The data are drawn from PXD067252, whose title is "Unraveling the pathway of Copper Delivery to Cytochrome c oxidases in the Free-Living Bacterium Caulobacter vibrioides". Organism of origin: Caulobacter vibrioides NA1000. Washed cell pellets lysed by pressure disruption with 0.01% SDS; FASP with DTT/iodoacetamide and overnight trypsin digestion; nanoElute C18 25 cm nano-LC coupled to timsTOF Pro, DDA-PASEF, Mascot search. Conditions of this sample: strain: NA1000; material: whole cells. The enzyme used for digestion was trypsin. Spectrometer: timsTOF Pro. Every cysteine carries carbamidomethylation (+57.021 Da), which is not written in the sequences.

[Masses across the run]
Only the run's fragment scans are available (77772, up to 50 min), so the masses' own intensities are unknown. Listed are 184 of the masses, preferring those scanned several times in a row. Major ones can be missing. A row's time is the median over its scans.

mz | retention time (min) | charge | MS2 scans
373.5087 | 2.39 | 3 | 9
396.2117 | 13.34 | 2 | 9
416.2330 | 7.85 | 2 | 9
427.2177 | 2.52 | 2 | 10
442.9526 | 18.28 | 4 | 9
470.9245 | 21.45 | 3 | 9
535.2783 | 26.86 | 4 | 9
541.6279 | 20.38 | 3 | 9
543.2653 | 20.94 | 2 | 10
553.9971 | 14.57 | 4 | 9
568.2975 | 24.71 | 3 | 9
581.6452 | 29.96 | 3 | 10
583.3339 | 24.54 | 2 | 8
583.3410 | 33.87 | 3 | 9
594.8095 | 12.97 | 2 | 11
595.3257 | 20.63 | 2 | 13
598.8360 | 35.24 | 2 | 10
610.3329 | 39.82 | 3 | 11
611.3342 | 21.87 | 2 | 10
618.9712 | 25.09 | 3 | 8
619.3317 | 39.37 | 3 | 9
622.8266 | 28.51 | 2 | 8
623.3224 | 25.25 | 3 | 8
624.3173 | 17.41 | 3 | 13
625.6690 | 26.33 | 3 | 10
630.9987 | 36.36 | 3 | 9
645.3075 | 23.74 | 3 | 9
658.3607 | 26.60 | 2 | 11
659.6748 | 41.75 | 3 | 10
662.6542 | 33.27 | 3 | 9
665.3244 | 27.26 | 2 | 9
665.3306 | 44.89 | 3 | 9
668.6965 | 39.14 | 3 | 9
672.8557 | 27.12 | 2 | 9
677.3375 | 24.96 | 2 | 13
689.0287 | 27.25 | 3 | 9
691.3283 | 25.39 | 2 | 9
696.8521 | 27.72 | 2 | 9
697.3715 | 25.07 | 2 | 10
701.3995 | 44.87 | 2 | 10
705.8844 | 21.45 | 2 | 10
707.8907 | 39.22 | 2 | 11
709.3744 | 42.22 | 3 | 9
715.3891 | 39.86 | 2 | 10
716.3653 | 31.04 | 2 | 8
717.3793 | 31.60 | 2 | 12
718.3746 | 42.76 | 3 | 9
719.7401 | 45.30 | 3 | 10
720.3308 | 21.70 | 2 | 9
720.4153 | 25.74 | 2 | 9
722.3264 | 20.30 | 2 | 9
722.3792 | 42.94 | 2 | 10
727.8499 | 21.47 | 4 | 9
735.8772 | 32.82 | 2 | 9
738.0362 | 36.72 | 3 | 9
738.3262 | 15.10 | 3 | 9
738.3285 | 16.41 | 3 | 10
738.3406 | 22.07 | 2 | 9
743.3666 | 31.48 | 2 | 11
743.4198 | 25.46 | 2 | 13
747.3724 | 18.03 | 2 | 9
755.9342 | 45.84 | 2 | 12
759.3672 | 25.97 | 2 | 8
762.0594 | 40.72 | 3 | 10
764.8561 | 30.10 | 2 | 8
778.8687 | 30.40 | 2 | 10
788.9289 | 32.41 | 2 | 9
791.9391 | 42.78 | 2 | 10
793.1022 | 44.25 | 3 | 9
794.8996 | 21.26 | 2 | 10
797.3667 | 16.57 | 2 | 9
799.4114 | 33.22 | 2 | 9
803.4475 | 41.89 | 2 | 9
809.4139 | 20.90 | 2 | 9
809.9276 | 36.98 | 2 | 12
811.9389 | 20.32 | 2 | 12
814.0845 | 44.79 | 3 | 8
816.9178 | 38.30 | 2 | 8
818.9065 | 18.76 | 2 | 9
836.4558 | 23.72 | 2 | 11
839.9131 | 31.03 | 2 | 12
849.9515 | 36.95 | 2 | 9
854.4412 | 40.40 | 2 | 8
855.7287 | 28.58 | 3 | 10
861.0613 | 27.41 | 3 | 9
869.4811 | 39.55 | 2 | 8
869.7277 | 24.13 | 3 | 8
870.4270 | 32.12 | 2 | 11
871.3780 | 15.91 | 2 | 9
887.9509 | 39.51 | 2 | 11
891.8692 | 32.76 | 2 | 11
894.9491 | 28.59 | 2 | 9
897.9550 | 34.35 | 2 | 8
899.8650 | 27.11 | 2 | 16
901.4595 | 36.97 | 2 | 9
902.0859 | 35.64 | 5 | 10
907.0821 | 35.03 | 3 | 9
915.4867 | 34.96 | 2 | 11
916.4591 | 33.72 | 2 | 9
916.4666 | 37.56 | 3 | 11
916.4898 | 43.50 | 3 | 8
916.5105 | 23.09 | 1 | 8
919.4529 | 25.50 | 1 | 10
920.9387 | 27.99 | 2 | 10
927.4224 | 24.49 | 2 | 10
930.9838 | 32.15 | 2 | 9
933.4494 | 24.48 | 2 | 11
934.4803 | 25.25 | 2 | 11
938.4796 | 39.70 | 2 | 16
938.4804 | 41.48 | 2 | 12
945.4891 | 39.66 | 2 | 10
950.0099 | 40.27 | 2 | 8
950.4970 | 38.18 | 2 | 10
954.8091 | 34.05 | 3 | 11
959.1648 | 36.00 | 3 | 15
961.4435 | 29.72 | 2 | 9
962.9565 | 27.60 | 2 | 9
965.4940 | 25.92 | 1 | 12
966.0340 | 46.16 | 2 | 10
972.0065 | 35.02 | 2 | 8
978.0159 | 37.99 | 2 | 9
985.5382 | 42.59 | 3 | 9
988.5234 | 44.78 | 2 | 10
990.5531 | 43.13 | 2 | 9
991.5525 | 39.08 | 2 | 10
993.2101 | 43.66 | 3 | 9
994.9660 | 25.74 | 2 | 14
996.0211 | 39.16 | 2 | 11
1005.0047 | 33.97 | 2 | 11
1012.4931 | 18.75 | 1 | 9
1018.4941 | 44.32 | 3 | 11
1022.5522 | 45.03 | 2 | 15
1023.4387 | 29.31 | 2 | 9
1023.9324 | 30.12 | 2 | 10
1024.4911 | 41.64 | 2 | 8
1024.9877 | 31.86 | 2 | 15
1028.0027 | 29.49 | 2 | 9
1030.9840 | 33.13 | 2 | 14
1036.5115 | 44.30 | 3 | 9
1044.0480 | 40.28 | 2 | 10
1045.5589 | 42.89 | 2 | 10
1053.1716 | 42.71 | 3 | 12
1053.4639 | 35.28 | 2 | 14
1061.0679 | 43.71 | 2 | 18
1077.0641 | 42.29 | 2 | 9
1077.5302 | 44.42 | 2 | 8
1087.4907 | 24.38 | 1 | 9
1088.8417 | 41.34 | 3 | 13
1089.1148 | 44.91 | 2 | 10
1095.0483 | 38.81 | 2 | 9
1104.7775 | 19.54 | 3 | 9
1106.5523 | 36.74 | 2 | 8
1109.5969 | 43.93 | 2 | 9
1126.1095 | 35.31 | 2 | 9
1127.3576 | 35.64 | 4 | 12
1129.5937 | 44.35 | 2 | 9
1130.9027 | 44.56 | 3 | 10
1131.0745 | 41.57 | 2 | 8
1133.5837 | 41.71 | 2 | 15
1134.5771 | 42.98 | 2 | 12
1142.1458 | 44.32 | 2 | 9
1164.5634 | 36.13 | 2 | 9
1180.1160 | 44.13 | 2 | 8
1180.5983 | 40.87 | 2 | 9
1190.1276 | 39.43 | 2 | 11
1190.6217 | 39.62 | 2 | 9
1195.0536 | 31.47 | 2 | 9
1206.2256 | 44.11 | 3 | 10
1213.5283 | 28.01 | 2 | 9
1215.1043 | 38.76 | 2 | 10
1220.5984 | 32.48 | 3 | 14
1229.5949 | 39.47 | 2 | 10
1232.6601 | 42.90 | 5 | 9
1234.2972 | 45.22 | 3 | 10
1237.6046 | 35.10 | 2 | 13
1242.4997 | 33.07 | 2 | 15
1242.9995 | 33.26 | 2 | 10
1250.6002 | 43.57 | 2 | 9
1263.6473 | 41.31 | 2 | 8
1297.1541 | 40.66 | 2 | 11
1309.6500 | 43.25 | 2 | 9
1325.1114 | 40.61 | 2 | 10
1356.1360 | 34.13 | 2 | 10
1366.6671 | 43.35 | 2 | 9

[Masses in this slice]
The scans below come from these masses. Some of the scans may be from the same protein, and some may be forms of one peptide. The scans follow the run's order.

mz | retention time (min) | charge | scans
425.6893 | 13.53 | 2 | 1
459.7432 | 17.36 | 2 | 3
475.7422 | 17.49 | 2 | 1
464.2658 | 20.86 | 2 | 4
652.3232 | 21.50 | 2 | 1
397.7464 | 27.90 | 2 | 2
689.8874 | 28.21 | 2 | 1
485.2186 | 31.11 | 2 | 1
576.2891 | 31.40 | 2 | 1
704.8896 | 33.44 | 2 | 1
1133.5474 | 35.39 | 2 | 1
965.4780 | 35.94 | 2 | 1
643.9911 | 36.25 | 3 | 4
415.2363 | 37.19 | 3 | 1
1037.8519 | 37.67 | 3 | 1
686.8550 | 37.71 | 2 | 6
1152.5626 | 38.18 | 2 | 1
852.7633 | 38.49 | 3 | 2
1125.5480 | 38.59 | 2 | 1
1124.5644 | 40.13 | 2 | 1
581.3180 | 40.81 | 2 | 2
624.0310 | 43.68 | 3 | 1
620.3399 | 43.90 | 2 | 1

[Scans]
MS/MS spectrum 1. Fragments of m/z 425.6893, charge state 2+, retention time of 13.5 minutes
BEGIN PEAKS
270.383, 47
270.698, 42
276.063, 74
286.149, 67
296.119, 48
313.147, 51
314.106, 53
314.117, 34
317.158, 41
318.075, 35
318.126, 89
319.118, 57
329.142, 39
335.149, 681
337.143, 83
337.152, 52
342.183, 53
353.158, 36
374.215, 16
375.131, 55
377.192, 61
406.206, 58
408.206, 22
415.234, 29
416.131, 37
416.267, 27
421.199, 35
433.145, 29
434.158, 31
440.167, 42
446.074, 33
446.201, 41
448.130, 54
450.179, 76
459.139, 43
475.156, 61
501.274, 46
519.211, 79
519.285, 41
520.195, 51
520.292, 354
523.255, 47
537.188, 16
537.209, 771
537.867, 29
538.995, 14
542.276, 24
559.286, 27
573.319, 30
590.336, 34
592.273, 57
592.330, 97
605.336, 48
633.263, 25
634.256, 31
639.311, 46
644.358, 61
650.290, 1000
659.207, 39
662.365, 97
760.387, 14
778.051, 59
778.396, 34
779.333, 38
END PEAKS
Interpretation: AELSDCR
Certainty: 0.99
Fragment ions:
276.063  int. DC
318.126  y2-NH3+
335.149  y2+
433.145  y3-NH3+
450.179  y3+
537.209  y4+
633.263  y5-NH3+
650.290  y5+
779.333  y6+

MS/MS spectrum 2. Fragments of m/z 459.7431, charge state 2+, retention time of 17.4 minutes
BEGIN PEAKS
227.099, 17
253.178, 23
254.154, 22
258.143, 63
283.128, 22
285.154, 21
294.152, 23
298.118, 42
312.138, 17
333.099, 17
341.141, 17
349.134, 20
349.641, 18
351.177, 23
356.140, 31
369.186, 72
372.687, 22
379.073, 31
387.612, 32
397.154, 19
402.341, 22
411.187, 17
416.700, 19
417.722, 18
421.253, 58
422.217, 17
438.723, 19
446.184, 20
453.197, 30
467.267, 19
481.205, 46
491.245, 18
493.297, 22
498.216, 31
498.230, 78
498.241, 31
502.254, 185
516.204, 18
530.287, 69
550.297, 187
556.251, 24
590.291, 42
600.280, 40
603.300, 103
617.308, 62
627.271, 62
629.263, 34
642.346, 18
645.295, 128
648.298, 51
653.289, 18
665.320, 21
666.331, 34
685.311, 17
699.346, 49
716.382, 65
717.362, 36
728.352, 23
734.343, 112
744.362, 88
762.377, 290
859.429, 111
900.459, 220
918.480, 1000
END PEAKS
Interpretation: RPDEFVR
Certainty: 0.99
Fragment ions:
351.177  b3-H2O+
369.186  b3+
372.687  b6++
421.253  y3+
481.205  b4-NH3+
498.230  b4+
550.297  y4+
645.295  b5+
648.298  y5-NH3+
665.320  y5+
744.362  b6+
762.377  y6+
918.480  precursor+

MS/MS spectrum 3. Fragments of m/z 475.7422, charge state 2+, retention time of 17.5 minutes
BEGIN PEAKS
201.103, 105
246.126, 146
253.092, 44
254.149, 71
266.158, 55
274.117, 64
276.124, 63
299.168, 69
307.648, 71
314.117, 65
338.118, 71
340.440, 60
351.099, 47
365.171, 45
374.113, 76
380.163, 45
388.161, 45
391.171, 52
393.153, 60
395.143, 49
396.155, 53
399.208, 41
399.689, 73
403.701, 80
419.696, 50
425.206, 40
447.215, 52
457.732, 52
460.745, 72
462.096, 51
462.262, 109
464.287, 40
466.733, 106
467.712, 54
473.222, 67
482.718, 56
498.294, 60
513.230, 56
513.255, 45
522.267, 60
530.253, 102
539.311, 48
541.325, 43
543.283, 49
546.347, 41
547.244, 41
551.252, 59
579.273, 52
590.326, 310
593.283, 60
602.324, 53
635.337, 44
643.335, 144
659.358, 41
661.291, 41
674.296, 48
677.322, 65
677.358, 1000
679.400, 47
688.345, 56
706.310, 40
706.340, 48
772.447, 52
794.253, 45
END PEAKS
Interpretation: CLSGATSVR
Certainty: 0.90
Fragment ions:
246.126  a2+
274.117  b2+
462.262  y4+
466.733  precursor-H2O++
590.326  y6+
659.358  y7-H2O+
677.358  y7+
772.447  y8-H2O+

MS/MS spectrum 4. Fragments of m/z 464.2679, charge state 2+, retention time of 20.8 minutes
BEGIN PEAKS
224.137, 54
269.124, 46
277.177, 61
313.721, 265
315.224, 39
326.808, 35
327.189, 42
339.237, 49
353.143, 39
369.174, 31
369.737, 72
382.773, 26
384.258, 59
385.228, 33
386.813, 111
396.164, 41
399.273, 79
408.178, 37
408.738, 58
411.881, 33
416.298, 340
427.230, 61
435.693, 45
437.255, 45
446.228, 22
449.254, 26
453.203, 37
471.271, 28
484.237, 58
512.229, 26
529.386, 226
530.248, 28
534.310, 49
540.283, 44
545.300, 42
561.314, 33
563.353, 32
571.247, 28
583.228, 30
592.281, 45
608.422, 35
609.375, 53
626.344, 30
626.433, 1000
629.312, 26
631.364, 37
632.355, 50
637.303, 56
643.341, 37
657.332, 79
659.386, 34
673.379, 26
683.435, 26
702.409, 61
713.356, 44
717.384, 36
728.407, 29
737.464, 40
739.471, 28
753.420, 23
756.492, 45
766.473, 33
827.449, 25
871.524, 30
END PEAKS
Interpretation: GDEPIKIR
Certainty: 0.98
Fragment ions:
313.721  y5++
339.237  int. PIK
399.273  y3-NH3+
416.298  y3+
484.237  a5+
512.229  b5+
529.386  y4+
626.433  y5+
737.464  y6-H2O+
753.420  b7+

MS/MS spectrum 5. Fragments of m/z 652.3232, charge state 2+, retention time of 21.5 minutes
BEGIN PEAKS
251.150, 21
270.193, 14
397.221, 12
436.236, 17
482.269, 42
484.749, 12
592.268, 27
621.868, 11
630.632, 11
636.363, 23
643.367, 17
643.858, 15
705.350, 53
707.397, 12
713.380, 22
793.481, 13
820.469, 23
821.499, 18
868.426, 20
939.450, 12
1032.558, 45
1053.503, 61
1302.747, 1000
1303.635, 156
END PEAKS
Interpretation: HINAYLGGTSDR
Certainty: 0.90
Fragment ions:
251.150  b2+
592.268  y6+
705.350  y7+
939.450  y9+
1053.503  y10+
1303.635  precursor+
Likely interfering peptide: LRPDLAPGHVAR [z=2] - b2+ 270.193, b4+ 482.269, y7+ 707.397, b8+ 820.469, y10+ 1032.558

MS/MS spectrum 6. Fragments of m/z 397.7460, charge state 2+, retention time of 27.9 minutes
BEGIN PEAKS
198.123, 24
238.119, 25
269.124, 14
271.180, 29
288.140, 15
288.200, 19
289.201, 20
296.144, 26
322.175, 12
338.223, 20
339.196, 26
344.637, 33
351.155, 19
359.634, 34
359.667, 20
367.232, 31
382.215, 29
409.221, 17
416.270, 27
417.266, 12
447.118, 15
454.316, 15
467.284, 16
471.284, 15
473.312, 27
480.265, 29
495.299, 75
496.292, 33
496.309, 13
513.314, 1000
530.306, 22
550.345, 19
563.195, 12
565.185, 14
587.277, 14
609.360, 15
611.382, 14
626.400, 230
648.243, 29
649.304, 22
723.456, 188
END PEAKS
Interpretation: APLPQLR
Certainty: 0.75
Fragment ions:
271.180  y2-NH3+
288.200  y2+
496.292  y4-NH3+
513.314  y4+
626.400  y5+
723.456  y6+

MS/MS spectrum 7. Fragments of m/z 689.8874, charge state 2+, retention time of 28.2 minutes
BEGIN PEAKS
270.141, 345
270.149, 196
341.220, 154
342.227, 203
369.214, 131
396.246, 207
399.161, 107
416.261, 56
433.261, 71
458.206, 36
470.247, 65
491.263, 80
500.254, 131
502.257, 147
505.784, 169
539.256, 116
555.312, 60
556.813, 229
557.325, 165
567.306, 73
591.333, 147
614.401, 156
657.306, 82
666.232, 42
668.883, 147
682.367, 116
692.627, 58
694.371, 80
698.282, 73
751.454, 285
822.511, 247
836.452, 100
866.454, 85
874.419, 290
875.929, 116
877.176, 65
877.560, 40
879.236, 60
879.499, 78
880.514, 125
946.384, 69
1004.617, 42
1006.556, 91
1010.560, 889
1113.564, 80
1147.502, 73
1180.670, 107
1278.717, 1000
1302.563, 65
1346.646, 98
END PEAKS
Interpretation: TPAVMGAHVVVAAR
Certainty: 0.99
Fragment ions:
270.149  b3+
341.220  a4+
369.214  b4+
416.261  y4+
500.254  b5+
505.784  y10++
539.256  b6-H2O+
555.312  y11++
567.306  b12++
614.401  y6+
751.454  y7+
879.499  y9+
1010.560  y10+
1180.670  y12+

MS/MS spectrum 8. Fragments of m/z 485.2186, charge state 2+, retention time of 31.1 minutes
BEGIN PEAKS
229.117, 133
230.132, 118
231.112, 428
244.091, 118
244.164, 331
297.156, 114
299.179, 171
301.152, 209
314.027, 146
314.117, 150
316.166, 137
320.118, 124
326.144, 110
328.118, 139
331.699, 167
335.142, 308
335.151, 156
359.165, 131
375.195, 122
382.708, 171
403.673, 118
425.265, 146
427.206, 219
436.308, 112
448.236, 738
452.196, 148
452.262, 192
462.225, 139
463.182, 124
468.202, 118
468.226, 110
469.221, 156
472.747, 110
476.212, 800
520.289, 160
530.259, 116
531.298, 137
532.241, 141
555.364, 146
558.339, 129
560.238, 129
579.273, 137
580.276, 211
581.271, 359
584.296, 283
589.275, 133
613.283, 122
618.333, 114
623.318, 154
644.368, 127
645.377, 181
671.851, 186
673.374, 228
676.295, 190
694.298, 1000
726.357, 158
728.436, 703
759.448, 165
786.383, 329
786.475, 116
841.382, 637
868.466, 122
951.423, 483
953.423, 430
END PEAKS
Interpretation: QFDMLCR
Certainty: 0.98
Fragment ions:
335.151  y2+
448.236  y3+
476.212  precursor-H2O++
579.273  y4+
676.295  y5-H2O+
694.298  y5+
841.382  y6+

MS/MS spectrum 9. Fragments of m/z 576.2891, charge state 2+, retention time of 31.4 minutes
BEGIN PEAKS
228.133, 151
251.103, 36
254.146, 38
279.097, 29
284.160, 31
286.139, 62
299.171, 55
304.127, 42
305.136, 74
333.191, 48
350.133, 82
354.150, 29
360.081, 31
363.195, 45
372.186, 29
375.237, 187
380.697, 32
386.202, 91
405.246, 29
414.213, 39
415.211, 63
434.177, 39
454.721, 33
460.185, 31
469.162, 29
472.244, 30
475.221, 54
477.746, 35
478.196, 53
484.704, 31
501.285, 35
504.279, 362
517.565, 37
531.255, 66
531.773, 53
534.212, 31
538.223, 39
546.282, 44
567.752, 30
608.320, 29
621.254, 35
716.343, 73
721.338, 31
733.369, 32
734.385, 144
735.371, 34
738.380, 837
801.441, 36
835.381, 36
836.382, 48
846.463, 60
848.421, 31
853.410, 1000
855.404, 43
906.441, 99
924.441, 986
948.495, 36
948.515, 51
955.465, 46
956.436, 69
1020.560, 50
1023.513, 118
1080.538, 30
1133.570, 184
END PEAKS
Interpretation: AGVADYAESLR
Certainty: 0.99
Fragment ions:
228.133  b3+
251.103  int. DY-CO
279.097  int. DY
286.139  int. VAD
299.171  b4+
350.133  int. ADY
375.237  y3+
504.279  y4+
531.773  y10-H2O++
738.380  y6+
835.381  y7-H2O+
836.382  y7-NH3+
853.410  y7+
906.441  y8-H2O+
924.441  y8+
1023.513  y9+
1080.538  y10+

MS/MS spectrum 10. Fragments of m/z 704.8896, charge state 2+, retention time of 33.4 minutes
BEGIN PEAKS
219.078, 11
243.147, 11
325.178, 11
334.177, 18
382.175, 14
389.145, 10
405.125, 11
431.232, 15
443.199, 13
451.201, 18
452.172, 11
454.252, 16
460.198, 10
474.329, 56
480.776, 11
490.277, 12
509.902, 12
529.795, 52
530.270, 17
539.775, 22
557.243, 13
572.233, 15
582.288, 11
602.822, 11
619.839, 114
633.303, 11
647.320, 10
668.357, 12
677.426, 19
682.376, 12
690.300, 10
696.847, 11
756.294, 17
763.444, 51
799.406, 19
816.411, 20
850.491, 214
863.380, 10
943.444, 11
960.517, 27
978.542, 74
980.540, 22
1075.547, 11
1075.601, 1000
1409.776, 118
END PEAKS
Interpretation: LGYPQSSTTTLLK
Certainty: 0.99
Fragment ions:
334.177  b3+
431.232  b4+
474.329  y4+
480.776  y9-H2O++
529.795  y10-NH3++
619.839  y11++
763.444  y7+
850.491  y8+
978.542  y9+
1075.601  y10+

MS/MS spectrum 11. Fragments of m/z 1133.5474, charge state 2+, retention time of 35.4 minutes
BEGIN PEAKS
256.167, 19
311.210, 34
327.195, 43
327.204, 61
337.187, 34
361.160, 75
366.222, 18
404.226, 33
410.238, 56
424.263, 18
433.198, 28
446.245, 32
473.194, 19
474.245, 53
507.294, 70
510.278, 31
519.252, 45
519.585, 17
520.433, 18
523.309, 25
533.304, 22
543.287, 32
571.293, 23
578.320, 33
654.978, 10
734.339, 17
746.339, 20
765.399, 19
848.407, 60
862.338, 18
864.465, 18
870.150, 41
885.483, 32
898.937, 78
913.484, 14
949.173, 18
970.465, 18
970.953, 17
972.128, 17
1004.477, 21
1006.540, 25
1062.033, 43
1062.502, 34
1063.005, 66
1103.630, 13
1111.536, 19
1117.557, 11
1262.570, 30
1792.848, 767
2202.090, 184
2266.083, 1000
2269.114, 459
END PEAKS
Interpretation: AALAM[Oxidation]PPPAGLTGEGAYYDAASR
Certainty: 0.90
Fragment ions:
256.167  b3+
327.204  b4+
404.226  y4+
410.238  b5-CH4SO+
446.245  a5+
474.245  b5+
507.294  b6-CH4SO+
519.252  y5+
571.293  b6+
765.399  b8+
848.407  y17++
970.465  y19++
1006.540  b11+
1062.502  y21++
1063.005  y21++ isotope
1792.848  y18+
2266.083  precursor+

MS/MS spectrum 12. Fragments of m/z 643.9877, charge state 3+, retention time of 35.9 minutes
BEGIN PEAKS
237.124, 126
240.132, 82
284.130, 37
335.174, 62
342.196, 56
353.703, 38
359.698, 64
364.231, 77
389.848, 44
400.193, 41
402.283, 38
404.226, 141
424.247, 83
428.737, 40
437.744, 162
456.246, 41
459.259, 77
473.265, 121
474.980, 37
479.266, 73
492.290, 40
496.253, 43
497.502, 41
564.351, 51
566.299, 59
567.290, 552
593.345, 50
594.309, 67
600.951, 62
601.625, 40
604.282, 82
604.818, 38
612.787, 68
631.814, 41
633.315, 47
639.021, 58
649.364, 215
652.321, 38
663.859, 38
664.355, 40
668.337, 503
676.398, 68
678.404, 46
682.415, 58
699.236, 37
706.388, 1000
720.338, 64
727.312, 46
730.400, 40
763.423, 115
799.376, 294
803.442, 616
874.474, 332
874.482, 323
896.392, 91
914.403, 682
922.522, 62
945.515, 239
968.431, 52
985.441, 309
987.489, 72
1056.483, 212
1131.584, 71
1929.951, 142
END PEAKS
Interpretation: IHIDLGGPAAADMTYTQR
Certainty: 0.99
Fragment ions:
240.132  b4++
353.703  b7++
364.231  b3+
400.193  y6++
404.226  y3+
428.737  b9-H2O++
437.744  b9++
473.265  b10++
479.266  b4+
566.299  b12++
567.290  y4+
604.282  y11-NH3++
612.787  y11++
631.814  b13++
649.364  b6+
668.337  y5+
706.388  b7+
799.376  y6+
803.442  b8+
874.474  b9+
896.392  y7-H2O+
914.403  y7+
945.515  b10+
985.441  y8+
1056.483  y9+
1131.584  b12+
1929.951  precursor+

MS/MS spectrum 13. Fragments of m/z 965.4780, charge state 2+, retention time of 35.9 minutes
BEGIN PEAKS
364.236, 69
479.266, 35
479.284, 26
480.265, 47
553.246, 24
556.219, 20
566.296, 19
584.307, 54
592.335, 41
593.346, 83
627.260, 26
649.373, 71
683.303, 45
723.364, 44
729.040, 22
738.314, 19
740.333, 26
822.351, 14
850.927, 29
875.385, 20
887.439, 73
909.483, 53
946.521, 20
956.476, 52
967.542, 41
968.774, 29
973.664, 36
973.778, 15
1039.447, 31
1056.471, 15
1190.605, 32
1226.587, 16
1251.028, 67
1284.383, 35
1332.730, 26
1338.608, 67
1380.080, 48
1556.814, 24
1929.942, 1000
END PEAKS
The same neutral mass as scan 12, in a different charge state and at about the same time. The peaks in common include scan 12's b3+, b4+, b6+, b12++ and y9+.
Interpretation: IHIDLGGPAAADMTYTQR
Certainty: 0.90
Fragment ions:
364.236  b3+
479.266  b4+
566.296  b12++
592.335  b5+
649.373  b6+
956.476  precursor-H2O++
1039.447  y9-NH3+
1056.471  y9+
1338.608  y13+

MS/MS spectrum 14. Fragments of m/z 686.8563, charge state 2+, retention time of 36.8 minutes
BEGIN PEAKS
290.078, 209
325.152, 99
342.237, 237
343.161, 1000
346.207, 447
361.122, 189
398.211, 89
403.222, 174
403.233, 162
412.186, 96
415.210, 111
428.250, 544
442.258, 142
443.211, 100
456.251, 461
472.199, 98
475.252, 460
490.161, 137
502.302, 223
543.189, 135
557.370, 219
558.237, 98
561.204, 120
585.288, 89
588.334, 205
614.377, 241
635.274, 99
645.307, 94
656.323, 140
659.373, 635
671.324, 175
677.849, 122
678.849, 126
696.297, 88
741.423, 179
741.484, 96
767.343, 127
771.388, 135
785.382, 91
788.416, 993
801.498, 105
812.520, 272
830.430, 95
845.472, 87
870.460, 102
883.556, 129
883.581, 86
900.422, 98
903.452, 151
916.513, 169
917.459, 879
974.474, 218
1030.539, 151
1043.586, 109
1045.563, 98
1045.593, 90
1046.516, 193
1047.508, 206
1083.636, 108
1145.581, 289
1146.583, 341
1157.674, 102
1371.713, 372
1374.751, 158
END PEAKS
Interpretation: CEAEAAALSKPLL
Certainty: 0.90
Fragment ions:
290.078  b2+
342.237  y3+
490.161  b4+
543.189  b5-H2O+
557.370  y5+
677.849  precursor-H2O++
741.484  y7+
812.520  y8+
883.556  y9+
1083.636  y11+

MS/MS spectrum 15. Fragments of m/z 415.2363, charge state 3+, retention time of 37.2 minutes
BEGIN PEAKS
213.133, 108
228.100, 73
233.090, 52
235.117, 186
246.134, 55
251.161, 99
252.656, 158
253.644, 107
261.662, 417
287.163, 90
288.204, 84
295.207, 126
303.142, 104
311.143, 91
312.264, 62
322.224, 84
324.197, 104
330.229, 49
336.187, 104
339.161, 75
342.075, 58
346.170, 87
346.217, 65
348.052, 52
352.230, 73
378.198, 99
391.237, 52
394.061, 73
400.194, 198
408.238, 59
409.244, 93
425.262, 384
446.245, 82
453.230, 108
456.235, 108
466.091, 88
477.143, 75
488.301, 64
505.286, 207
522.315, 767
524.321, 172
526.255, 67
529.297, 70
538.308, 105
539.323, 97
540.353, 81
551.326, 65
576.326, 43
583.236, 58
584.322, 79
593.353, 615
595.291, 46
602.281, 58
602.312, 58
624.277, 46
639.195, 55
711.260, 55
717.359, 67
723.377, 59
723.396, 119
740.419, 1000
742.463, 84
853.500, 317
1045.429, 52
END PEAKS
Interpretation: YNLIFAPHIR
Certainty: 0.99
Fragment ions:
213.133  y3++
261.662  y4++
288.204  y2+
408.238  y3-NH3+
425.262  y3+
505.286  y4-NH3+
522.315  y4+
576.326  y5-NH3+
593.353  y5+
723.396  y6-NH3+
740.419  y6+
853.500  y7+

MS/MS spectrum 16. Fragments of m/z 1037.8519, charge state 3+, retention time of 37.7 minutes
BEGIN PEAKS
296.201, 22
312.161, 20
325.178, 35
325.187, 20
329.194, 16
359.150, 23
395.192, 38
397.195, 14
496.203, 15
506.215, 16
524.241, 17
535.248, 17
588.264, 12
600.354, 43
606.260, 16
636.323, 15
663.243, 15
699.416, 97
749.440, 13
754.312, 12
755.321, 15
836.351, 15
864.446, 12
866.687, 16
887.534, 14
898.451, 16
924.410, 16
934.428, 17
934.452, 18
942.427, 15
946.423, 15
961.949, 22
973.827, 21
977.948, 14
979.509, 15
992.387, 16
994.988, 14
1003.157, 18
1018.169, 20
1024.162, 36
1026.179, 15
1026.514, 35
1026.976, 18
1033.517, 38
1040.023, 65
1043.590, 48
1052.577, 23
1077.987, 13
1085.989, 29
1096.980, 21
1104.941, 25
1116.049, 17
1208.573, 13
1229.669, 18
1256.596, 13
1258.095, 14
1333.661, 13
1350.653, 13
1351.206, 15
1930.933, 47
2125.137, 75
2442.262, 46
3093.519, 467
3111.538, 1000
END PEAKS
Interpretation: unidentified

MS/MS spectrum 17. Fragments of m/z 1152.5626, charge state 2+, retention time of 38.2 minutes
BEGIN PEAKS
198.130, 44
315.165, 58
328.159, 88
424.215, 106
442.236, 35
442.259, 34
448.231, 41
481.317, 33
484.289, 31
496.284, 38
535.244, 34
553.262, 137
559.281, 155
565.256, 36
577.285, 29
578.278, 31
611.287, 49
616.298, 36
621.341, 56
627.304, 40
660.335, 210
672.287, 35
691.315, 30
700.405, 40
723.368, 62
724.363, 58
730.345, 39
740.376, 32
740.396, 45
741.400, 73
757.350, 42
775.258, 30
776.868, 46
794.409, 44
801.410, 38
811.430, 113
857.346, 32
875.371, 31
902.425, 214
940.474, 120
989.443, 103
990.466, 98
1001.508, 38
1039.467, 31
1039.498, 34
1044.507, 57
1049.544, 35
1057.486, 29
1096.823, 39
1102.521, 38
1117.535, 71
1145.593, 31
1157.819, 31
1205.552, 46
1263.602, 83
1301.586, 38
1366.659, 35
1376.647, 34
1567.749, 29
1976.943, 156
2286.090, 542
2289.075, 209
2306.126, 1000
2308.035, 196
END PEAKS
Interpretation: QAQIEGIAETFDVQNTPASER
Certainty: 0.99
Fragment ions:
328.159  b3+
424.215  b4-NH3+
553.262  b5-NH3+
559.281  y5+
627.304  b6+
660.335  y6+
723.368  b7-NH3+
740.396  b7+
757.350  y7-NH3+
794.409  b8-NH3+
811.430  b8+
902.425  y8+
940.474  b9+
1001.508  y9+
1044.507  y19-NH3++
1263.602  y11+
1976.943  y18+

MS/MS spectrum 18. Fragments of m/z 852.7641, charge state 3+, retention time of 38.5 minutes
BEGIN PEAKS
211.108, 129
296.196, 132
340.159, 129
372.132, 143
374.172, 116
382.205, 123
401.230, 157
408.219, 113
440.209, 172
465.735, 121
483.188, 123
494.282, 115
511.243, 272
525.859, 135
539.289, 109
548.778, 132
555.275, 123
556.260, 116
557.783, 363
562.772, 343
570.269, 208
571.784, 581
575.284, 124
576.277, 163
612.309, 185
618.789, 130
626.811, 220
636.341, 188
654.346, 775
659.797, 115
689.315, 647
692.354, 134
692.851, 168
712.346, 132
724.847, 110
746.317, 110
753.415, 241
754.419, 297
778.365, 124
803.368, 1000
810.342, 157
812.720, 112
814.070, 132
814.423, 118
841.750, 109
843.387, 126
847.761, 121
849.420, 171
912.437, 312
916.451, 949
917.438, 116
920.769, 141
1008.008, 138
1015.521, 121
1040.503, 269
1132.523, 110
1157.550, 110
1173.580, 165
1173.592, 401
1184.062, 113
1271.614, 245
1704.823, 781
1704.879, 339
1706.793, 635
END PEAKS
Interpretation: VPVTADAVCQTQLGTVINNADDVR
Certainty: 0.90
Fragment ions:
296.196  b3+
555.275  int. PVTADA
575.284  y5+
636.341  b7-H2O+
654.346  b7+
689.315  y6+
753.415  b8+
803.368  y7+
916.451  y8+
1015.521  y9+
1173.580  y11+

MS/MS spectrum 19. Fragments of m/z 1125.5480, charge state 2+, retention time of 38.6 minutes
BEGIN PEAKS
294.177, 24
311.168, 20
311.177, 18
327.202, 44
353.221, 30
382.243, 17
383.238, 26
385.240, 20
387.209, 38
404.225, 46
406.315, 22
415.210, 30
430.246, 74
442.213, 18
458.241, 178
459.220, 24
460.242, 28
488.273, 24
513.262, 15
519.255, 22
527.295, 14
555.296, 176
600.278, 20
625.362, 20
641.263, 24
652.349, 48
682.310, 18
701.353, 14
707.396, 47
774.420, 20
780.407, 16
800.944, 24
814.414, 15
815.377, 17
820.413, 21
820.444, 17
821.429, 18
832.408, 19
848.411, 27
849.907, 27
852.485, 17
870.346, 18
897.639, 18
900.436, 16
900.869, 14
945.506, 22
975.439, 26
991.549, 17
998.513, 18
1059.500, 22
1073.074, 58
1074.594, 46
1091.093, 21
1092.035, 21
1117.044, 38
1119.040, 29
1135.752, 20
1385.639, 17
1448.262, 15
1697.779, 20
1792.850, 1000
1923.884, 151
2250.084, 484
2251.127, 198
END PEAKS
Compared with scan 11, this peptide measures about 16.00 Da lighter. Recurring here: scan 11's b4+, y4+, y5+, y17++ and y18+. Moved by the same mass: that scan's b5+ to 458.241, b6+ to 555.296.
Interpretation: AALAMPPPAGLTGEGAYYDAASR
Certainty: 0.90
Fragment ions:
327.202  b4+
387.209  int. ALAM
404.225  y4+
430.246  a5+
458.241  b5+
519.255  y5+
555.296  b6+
652.349  b7+
682.310  y6+
820.444  b9+
848.411  y17++
1117.044  precursor-NH3++
1792.850  y18+
1923.884  y19+
2250.084  precursor+

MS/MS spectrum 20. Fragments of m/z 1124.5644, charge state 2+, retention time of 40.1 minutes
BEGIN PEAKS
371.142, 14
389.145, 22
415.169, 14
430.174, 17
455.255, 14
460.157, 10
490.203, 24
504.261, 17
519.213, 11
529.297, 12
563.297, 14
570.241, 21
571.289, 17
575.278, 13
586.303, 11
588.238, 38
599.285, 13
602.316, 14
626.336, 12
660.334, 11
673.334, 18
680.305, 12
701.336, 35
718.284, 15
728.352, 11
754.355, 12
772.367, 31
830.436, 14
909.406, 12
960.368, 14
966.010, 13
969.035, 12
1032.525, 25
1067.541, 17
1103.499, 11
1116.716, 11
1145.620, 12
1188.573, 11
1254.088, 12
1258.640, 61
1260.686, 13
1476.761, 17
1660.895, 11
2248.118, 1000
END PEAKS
Interpretation: DAMAQAIAFAPTAYAAHASTLR
Certainty: 0.90
Fragment ions:
371.142  b4-H2O+
389.145  b4+
570.241  b6-H2O+
588.238  b6+
673.334  a7+
701.336  b7+
754.355  b8-H2O+
772.367  b8+
966.010  y19++
1188.573  b12+
1258.640  y12+
1476.761  y14+
1660.895  y16+
2248.118  precursor+

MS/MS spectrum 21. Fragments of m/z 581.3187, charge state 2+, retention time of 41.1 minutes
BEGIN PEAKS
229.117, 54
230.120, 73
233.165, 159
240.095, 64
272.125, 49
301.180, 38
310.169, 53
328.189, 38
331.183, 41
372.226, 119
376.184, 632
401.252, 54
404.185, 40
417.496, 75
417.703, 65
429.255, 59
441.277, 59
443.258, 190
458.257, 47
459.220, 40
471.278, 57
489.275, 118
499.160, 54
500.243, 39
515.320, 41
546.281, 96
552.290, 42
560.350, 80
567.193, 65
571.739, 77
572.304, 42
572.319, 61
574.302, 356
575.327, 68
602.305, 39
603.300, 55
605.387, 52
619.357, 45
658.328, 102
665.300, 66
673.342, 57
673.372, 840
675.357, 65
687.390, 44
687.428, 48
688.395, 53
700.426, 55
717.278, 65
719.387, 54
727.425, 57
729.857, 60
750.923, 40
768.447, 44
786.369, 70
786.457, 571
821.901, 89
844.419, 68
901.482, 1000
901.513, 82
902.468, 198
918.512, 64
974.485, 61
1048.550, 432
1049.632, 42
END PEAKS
Interpretation: LFDLVMAAGPK
Certainty: 0.99
Fragment ions:
229.117  int. DL
233.165  a2+
328.189  int. DLV
372.226  y4+
376.184  b3+
443.258  y5+
489.275  b4+
572.319  precursor-H2O++
574.302  y6+
673.372  y7+
719.387  b6+
786.457  y8+
901.482  y9+
1048.550  y10+

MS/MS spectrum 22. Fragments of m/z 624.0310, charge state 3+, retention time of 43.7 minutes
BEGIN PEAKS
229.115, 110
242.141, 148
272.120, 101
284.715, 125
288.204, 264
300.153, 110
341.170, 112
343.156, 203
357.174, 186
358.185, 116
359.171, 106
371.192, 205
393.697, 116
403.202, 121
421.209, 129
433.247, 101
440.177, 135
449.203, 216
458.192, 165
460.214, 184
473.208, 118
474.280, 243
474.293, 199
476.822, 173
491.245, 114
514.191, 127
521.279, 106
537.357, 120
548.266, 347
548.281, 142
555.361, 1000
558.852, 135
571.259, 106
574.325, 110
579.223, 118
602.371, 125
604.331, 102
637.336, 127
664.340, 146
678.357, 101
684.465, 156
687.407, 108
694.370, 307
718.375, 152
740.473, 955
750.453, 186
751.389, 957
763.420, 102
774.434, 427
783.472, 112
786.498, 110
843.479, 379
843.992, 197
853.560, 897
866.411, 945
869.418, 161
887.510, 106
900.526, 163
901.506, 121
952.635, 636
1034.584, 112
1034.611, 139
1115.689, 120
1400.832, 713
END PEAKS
Interpretation: ALDAVGDLYVLGKPIIGR
Certainty: 0.99
Fragment ions:
300.153  b3+
371.192  b4+
433.247  int. YVLG
449.203  int. GDLY
476.822  y9++
555.361  y5+
740.473  y7+
750.453  y14++
763.420  b15++
843.479  y16++
853.560  y8+
952.635  y9+
1115.689  y10+
1400.832  y13+

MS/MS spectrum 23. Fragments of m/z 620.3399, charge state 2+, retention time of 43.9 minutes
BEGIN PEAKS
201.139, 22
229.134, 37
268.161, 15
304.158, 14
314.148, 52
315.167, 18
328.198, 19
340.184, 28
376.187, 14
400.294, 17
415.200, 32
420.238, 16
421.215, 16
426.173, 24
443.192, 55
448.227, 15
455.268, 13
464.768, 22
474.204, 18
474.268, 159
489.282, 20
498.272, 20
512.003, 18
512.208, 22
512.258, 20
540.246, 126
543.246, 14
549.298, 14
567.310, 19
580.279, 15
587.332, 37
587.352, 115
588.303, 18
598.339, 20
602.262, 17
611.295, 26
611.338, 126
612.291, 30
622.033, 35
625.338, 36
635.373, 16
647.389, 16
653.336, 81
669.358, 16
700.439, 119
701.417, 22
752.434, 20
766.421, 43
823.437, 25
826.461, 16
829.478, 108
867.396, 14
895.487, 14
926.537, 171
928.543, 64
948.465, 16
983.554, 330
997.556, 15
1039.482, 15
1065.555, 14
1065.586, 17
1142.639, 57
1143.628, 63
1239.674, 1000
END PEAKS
Interpretation: no confident match

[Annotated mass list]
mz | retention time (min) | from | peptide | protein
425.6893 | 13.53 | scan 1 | AELSDCR | lpxC
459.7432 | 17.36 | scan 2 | RPDEFVR | lpxC
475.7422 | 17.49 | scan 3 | CLSGATSVR | Cyclase homology domain protein (A0A0H3C870)
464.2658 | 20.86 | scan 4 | GDEPIKIR | Tat pathway signal sequence domain protein (A0A0H3ID02)
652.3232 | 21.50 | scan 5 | HINAYLGGTSDR | IclR family HTH transcriptional regulator (A0A0H3C8F4)
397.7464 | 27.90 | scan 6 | APLPQLR (uncertain) | Tat pathway signal sequence domain protein (A0A0H3ID02), if the peptide is right
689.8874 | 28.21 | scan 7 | TPAVMGAHVVVAAR | Cyclase homology domain protein (A0A0H3C870)
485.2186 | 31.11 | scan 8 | QFDMLCR | Cyclase homology domain protein (A0A0H3C870)
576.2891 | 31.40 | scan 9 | AGVADYAESLR | IclR family HTH transcriptional regulator (A0A0H3C8F4)
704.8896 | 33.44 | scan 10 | LGYPQSSTTTLLK | IclR family HTH transcriptional regulator (A0A0H3C8F4)
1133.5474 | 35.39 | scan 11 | AALAM[Oxidation]PPPAGLTGEGAYYDAASR | Cyclase homology domain protein (A0A0H3C870)
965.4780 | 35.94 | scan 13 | IHIDLGGPAAADMTYTQR | Glycerophosphotransferase-related protein (A0A0H3C7F6)
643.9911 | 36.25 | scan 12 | IHIDLGGPAAADMTYTQR | Glycerophosphotransferase-related protein (A0A0H3C7F6)
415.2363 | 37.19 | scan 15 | YNLIFAPHIR | Glycerophosphotransferase-related protein (A0A0H3C7F6)
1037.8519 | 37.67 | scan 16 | no label | -
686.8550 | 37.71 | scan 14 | CEAEAAALSKPLL | Acid phosphatase (A0A0H3C548)
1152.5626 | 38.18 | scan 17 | QAQIEGIAETFDVQNTPASER | Glycerophosphotransferase-related protein (A0A0H3C7F6)
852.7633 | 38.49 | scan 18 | VPVTADAVCQTQLGTVINNADDVR | lpxC
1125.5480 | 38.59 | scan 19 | AALAMPPPAGLTGEGAYYDAASR | Cyclase homology domain protein (A0A0H3C870)
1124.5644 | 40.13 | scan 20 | DAMAQAIAFAPTAYAAHASTLR | Cyclase homology domain protein (A0A0H3C870)
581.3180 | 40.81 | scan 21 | LFDLVMAAGPK | Glycerophosphotransferase-related protein (A0A0H3C7F6)
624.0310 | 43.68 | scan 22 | ALDAVGDLYVLGKPIIGR | lpxC
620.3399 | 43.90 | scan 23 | no label | -

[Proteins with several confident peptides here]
- Scans 1, 2, 18 and 22: 4 peptides of UDP-3-O-acyl-N-acetylglucosamine deacetylase (lpxC, A0A0H3C9F2). These scans cover residues 55-78, 187-193, 234-240 and 243-260 of its 298 residues.
- Scans 3, 7, 8, 11, 19 and 20: 5 peptides of Cyclase homology domain protein (CCNA_01481, A0A0H3C870). These scans cover residues 136-158, 173-201, 307-315 and 514-527 of its 581 residues.
- Scans 5, 9 and 10: 3 peptides of IclR family HTH transcriptional regulator (CCNA_01888, A0A0H3C8F4). These scans cover residues 35-47, 160-171 and 240-250 of its 257 residues.
- Scans 12, 13, 15, 17 and 21: 4 peptides of Glycerophosphotransferase-related protein (CCNA_01225, A0A0H3C7F6). These scans cover residues 140-150, 225-234, 256-273 and 342-362 of its 375 residues.